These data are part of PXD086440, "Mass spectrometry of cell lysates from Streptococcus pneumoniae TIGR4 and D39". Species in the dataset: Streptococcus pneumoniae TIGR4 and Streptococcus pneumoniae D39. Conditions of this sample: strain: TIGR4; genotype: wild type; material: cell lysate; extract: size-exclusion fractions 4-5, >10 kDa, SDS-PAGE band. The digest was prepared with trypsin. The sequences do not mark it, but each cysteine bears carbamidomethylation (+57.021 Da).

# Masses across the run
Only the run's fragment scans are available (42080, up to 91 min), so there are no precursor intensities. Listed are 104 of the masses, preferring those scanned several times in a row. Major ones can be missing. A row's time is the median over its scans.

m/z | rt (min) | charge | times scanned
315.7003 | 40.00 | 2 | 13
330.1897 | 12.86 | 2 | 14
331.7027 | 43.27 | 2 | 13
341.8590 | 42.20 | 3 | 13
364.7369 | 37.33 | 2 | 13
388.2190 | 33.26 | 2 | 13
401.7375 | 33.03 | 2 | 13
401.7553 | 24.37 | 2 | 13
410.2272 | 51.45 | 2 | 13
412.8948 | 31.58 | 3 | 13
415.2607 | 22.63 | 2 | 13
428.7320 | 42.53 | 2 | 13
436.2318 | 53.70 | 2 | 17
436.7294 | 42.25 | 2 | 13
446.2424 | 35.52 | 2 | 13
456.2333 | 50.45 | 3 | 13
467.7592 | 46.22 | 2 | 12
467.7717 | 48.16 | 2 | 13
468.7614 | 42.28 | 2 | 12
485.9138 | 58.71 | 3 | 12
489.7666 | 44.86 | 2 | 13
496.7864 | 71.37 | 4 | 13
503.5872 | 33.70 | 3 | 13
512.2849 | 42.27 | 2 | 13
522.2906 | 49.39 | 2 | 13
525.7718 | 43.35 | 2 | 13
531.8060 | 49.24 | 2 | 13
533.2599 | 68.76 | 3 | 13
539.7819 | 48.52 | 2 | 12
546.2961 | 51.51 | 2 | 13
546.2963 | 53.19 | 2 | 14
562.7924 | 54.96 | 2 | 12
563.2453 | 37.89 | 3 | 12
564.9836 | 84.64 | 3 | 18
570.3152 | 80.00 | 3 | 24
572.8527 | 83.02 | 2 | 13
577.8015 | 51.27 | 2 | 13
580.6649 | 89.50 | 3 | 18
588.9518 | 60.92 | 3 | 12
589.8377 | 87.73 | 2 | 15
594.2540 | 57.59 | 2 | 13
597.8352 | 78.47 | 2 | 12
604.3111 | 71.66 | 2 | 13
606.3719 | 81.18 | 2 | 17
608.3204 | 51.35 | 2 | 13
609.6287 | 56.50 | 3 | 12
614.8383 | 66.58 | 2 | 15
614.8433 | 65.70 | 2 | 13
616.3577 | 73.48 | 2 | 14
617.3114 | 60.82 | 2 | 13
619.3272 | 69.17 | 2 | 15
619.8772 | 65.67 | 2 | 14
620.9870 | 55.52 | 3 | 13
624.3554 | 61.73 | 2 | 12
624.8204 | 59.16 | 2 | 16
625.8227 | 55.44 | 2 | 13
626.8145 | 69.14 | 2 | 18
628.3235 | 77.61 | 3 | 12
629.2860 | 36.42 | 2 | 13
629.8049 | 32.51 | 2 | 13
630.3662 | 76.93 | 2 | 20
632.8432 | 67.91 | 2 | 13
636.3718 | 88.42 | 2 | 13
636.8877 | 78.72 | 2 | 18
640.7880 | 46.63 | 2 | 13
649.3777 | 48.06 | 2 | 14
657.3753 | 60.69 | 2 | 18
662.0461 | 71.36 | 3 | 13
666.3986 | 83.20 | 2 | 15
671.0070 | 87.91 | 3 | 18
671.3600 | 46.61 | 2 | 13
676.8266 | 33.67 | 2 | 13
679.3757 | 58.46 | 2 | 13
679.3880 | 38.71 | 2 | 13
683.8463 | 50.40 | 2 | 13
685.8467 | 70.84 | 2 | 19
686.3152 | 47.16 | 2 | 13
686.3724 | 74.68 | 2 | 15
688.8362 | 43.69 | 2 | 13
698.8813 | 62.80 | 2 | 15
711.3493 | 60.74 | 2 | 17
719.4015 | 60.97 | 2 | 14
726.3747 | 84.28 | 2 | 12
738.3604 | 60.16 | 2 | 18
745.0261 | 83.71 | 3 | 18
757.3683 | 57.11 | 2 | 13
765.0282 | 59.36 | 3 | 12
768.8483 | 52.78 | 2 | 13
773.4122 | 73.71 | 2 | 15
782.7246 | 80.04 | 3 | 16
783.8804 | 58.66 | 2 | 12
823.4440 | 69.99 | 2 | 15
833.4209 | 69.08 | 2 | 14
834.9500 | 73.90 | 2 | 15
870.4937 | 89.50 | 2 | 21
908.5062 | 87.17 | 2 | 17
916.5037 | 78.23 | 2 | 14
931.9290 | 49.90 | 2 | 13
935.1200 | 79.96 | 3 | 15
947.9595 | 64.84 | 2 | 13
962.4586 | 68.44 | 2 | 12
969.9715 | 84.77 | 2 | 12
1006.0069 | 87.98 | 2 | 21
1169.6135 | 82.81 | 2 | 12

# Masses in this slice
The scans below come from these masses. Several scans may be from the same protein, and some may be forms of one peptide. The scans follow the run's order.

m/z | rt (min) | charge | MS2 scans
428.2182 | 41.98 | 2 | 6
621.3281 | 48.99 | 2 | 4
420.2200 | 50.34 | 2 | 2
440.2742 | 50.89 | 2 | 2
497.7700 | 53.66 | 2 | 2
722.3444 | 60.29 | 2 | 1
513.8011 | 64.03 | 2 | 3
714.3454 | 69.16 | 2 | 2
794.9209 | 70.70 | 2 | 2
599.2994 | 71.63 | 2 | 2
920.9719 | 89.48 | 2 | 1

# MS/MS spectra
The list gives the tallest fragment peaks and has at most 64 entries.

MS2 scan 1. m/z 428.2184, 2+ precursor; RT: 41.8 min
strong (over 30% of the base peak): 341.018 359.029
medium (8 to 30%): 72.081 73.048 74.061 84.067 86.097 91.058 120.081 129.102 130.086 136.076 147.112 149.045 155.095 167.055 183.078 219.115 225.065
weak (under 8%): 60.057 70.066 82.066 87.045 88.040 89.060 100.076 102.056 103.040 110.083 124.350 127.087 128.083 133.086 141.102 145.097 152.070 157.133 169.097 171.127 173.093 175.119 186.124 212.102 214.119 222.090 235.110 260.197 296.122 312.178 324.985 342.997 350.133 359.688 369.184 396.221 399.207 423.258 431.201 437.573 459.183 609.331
Interpretation: M(+15.99)VDAYLK
Conf.: 0.50
Also possible: M(+15.99)VDAYIK, 0.50
The sequence fits with Ile and with Leu.
Protein: Uncharacterized protein (SPD_0547, A0A0H2ZNC3)
Fragment annotation (top candidate): 72.081 is imm V, 86.097 is imm L/I, 88.040 is imm D, 129.102 is y1-18, 130.086 is y1-17, 136.076 is imm Y, 147.112 is y1, 219.115 is a2, 260.197 is y2, 396.221 is parent-64(2+), 423.258 is y3, 609.331 is y5

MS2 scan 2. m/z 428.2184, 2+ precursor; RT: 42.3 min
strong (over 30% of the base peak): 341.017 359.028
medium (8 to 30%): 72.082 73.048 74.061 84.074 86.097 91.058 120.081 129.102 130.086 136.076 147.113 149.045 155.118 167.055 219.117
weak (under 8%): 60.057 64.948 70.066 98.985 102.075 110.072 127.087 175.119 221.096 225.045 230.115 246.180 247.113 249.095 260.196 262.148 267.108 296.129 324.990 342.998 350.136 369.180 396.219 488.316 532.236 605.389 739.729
Interpretation: M(+15.99)VDAYLK
Conf.: 0.45
Also possible: M(+15.99)VDAYIK, 0.45
The sequence fits with Ile and with Leu.
Protein: Uncharacterized protein (SPD_0547, A0A0H2ZNC3)
Fragment annotation (top candidate): 72.082 is imm V, 86.097 is imm L/I, 129.102 is y1-18, 130.086 is y1-17, 136.076 is imm Y, 147.113 is y1, 219.117 is a2, 247.113 is b2, 260.196 is y2, 350.136 is int. DAY, 369.180 is b4-64, 396.219 is parent-64(2+)

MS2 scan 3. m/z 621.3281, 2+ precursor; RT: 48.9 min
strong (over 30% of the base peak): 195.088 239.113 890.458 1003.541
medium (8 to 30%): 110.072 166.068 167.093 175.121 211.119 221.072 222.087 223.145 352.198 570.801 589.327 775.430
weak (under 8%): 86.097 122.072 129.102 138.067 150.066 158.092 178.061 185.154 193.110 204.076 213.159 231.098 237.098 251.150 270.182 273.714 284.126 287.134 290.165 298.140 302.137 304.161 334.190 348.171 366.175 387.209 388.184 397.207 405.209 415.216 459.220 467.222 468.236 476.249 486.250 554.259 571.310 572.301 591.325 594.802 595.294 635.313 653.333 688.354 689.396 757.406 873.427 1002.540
Interpretation: THIDSVIATER
Conf.: 0.99
Also possible: none in contention
Protein: Uncharacterized protein (SPD_0547, A0A0H2ZNC3)
Fragment annotation: 86.097 is imm L/I, 110.072 is imm H, 158.092 is y1-17, 175.121 is y1, 211.119 is a2, 213.159 is int. VI, 231.098 is int. TE, 239.113 is b2, 251.150 is int. HI, 284.126 is int. DSV-18, 287.134 is y2-17, 302.137 is int. DSV, 304.161 is y2, 334.190 is b3-18, 352.198 is b3, 366.175 is int. HID, 388.184 is y3-17, 405.209 is y3, 415.216 is int. IDSV, 459.220 is y4-17, 467.222 is b4, 476.249 is y4, 554.259 is b5, 570.801 is y10(2+), 571.310 is y5-18, 572.301 is y5-17, 589.327 is y5, 635.313 is b6-18, 653.333 is b6, 775.430 is y7, 873.427 is y8-17, 890.458 is y8, 1003.541 is y9

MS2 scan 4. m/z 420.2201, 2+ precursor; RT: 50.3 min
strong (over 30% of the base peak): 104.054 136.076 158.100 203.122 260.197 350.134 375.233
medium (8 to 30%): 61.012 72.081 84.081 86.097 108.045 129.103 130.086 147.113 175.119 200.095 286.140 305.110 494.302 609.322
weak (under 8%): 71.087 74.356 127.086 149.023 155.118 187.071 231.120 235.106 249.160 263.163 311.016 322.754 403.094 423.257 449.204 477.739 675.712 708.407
Interpretation: MVDAYLK
Conf.: 0.50
Also possible: MVDAYIK, 0.50
The sequence fits with Ile and with Leu.
Protein: Uncharacterized protein (SPD_0547, A0A0H2ZNC3)
Fragment annotation (top candidate): 72.081 is imm V, 84.081 is imm K-17, 86.097 is imm L/I, 104.054 is imm M, 129.103 is y1-18, 130.086 is y1-17, 136.076 is imm Y, 147.113 is y1, 187.071 is int. DA, 203.122 is a2, 231.120 is b2, 235.106 is int. AY, 260.197 is y2, 286.140 is int. VDA, 350.134 is int. DAY, 423.257 is y3, 449.204 is int. VDAY, 494.302 is y4, 609.322 is y5

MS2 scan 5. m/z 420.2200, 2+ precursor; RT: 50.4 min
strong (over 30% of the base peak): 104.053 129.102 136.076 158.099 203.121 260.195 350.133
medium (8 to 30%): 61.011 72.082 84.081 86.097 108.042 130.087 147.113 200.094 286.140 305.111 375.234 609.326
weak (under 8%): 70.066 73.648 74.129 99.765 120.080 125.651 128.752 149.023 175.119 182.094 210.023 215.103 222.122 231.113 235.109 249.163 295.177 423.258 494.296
Interpretation: MVDAYLK
Conf.: 0.50
Also possible: MVDAYIK, 0.50
The sequence fits with Ile and with Leu.
Protein: Uncharacterized protein (SPD_0547, A0A0H2ZNC3)
Fragment annotation (top candidate): 72.082 is imm V, 84.081 is imm K-17, 86.097 is imm L/I, 104.053 is imm M, 129.102 is y1-18, 130.087 is y1-17, 136.076 is imm Y, 147.113 is y1, 203.121 is a2, 215.103 is int. VD, 231.113 is b2, 235.109 is int. AY, 260.195 is y2, 286.140 is int. VDA, 350.133 is int. DAY, 423.258 is y3, 494.296 is y4, 609.326 is y5

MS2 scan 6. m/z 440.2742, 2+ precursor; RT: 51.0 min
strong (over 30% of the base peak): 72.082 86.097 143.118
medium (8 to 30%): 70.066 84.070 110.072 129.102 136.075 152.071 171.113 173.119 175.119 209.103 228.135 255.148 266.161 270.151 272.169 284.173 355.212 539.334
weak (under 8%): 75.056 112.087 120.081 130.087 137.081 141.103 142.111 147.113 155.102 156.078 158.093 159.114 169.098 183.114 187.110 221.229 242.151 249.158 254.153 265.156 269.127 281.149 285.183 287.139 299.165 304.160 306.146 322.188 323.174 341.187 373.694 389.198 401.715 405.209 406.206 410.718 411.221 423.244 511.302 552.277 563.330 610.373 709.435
Interpretation: GIGLAIAHK
Conf.: 0.99
Also possible: none in contention
Protein: 3-oxoacyl-[acyl-carrier-protein] reductase (fabG, A0A0H2ZMC0)
Fragment annotation: 86.097 is imm L/I, 110.072 is imm H, 129.102 is y1-18, 130.087 is y1-17, 143.118 is a2, 147.113 is y1, 171.113 is b2, 209.103 is int. AH, 228.135 is b3, 242.151 is int. GLA, 266.161 is y2-18, 284.173 is y2, 322.188 is int. IAH, 355.212 is y3, 539.334 is y5, 709.435 is y7

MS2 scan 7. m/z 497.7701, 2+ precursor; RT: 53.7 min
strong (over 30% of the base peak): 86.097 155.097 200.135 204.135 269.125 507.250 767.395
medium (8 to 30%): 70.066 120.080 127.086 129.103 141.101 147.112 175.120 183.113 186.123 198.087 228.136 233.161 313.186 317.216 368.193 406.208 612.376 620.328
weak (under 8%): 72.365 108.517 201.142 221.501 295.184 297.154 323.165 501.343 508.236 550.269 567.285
Interpretation: NIFITGSSR
Conf.: 0.99
Also possible: none in contention
Protein: 3-oxoacyl-[acyl-carrier-protein] reductase (fabG, A0A0H2ZMC0)
Fragment annotation: 86.097 is imm L/I, 120.080 is imm F, 175.120 is y1, 228.136 is b2, 406.208 is y4, 507.250 is y5, 620.328 is y6, 767.395 is y7

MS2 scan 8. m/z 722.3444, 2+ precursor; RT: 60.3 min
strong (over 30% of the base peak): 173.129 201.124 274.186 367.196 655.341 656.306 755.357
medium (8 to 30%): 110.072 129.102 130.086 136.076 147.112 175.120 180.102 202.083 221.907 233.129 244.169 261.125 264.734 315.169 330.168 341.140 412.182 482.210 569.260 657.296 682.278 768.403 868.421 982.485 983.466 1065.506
Interpretation: NSLM(+15.99)NIVSSDGYK
Conf.: 0.99
Also possible: none in contention
Protein: Capsular polysaccharide biosynthesis protein Cps4G (cps4G, A0A0H2UNE9)
Fragment annotation: 129.102 is y1-18, 130.086 is y1-17, 136.076 is imm Y, 147.112 is y1, 202.083 is b2, 315.169 is b3, 367.196 is y3, 569.260 is y5, 656.306 is y12-18(2+), 755.357 is y7, 982.485 is y9

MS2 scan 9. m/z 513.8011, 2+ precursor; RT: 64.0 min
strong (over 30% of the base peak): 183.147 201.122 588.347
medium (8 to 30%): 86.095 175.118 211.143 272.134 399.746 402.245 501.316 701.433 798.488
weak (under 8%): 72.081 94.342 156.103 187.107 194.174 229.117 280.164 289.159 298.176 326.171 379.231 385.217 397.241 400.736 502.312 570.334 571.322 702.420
Interpretation: DLPISVINR
Conf.: 0.99
Also possible: none in contention
Protein: Phosphate-binding protein PstS 1 (pstS1, Q97Q31)
Fragment annotation: 72.081 is imm V, 86.095 is imm L/I, 175.118 is y1, 183.147 is int. LP-28, 187.107 is int. SV, 201.122 is a2, 211.143 is int. LP, 229.117 is b2, 272.134 is y2-17, 289.159 is y2, 298.176 is a3, 326.171 is b3, 385.217 is y3-17, 399.746 is y7(2+), 402.245 is y3, 501.316 is y4, 570.334 is y5-18, 571.322 is y5-17, 588.347 is y5, 701.433 is y6, 798.488 is y7

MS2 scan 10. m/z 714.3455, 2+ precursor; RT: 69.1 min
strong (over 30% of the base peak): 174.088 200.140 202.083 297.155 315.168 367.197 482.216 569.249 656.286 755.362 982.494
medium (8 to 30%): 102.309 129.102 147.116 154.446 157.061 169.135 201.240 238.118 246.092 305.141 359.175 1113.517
Against scan 8, this peptide measures about 16.00 Da lighter. Shared peaks include scan 8's b2, b3, y3, y5, y7 and y9.
Interpretation: NSLMNIVSSDGYK
Conf.: 0.99
Also possible: none in contention
Protein: Capsular polysaccharide biosynthesis protein Cps4G (cps4G, A0A0H2UNE9)
Fragment annotation: 129.102 is y1-18, 174.088 is a2, 202.083 is b2, 246.092 is int. MN, 297.155 is b3-18, 315.168 is b3, 359.175 is int. LMN, 367.197 is y3, 482.216 is y4, 569.249 is y5, 656.286 is y6, 755.362 is y7, 982.494 is y9, 1113.517 is y10

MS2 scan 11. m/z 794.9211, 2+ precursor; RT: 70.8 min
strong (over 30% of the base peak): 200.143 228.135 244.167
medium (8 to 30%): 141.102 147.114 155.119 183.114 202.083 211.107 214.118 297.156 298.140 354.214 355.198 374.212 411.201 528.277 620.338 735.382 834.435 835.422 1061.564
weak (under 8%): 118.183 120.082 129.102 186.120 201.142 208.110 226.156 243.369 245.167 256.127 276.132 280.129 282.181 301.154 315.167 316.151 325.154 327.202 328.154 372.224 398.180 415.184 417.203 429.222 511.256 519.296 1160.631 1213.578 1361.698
Interpretation: NISNVNLVDTFQPK
Conf.: 0.99
Also possible: none in contention
Protein: Capsular polysaccharide biosynthesis protein Cps4G (cps4G, A0A0H2UNE9)
Fragment annotation: 120.082 is imm F, 129.102 is y1-18, 147.114 is y1, 202.083 is int. SN, 211.107 is b2-17, 214.118 is int. NV, 226.156 is y2-18, 228.135 is b2, 244.167 is y2, 297.156 is b3-18, 298.140 is b3-17, 315.167 is b3, 316.151 is int. VDT, 327.202 is int. VNL, 354.214 is y3-18, 355.198 is y3-17, 372.224 is y3, 411.201 is b4-18, 511.256 is b5-17, 519.296 is y4, 528.277 is b5, 620.338 is y5, 834.435 is y7, 1061.564 is y9, 1160.631 is y10, 1361.698 is y12

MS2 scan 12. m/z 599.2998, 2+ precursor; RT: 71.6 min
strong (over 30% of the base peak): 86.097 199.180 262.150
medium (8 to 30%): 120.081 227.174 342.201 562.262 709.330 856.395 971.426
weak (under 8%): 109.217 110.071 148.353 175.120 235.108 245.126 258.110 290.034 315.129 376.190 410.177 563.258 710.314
Interpretation: IIDFFANDSR
Conf.: 0.99
Also possible: none in contention
Protein: Capsular polysaccharide biosynthesis protein Cps4G (cps4G, A0A0H2UNE9)
Fragment annotation: 86.097 is imm L/I, 120.081 is imm F, 175.120 is y1, 199.180 is a2, 227.174 is b2, 245.126 is y2-17, 262.150 is y2, 342.201 is b3, 376.190 is int. IDF, 562.262 is y5, 709.330 is y6, 856.395 is y7, 971.426 is y8

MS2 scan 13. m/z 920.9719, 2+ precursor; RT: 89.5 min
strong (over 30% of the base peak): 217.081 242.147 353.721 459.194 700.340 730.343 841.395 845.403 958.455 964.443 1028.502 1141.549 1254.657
Interpretation: GAISEELLAEFSNYGIK
Conf.: 0.90
Also possible: none in contention
Protein: 3-oxoacyl-[acyl-carrier-protein] reductase (fabG, A0A0H2ZMC0)
Fragment annotation: 242.147 is b3, 700.340 is b7, 1028.502 is y9, 1254.657 is y11

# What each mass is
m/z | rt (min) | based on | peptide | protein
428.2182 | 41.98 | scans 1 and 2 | M(+15.99)VDAYLK (I or L uncertain) | Uncharacterized protein (A0A0H2ZNC3)
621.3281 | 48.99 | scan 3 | THIDSVIATER | Uncharacterized protein (A0A0H2ZNC3)
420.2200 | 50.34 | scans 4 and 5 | MVDAYLK (I or L uncertain) | Uncharacterized protein (A0A0H2ZNC3)
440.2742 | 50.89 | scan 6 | GIGLAIAHK | fabG
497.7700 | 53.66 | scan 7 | NIFITGSSR | fabG
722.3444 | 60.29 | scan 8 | NSLM(+15.99)NIVSSDGYK | cps4G
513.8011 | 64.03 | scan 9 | DLPISVINR | pstS1
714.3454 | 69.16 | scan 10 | NSLMNIVSSDGYK | cps4G
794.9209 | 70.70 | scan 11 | NISNVNLVDTFQPK | cps4G
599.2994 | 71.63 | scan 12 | IIDFFANDSR | cps4G
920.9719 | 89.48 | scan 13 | GAISEELLAEFSNYGIK | fabG

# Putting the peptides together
- Scans 1, 2, 3, 4 and 5: 2 peptides of Uncharacterized protein (SPD_0547, A0A0H2ZNC3). These scans cover residues 323-340 of its 345 residues.
- Scans 6, 7 and 13: 3 peptides of 3-oxoacyl-[acyl-carrier-protein] reductase (fabG, A0A0H2ZMC0). These scans cover residues 7-24 and 38-54 of its 243 residues.
- Scans 8, 10, 11 and 12: 3 peptides of Capsular polysaccharide biosynthesis protein Cps4G (cps4G, A0A0H2UNE9). These scans cover residues 133-145, 196-205 and 226-239 of its 358 residues.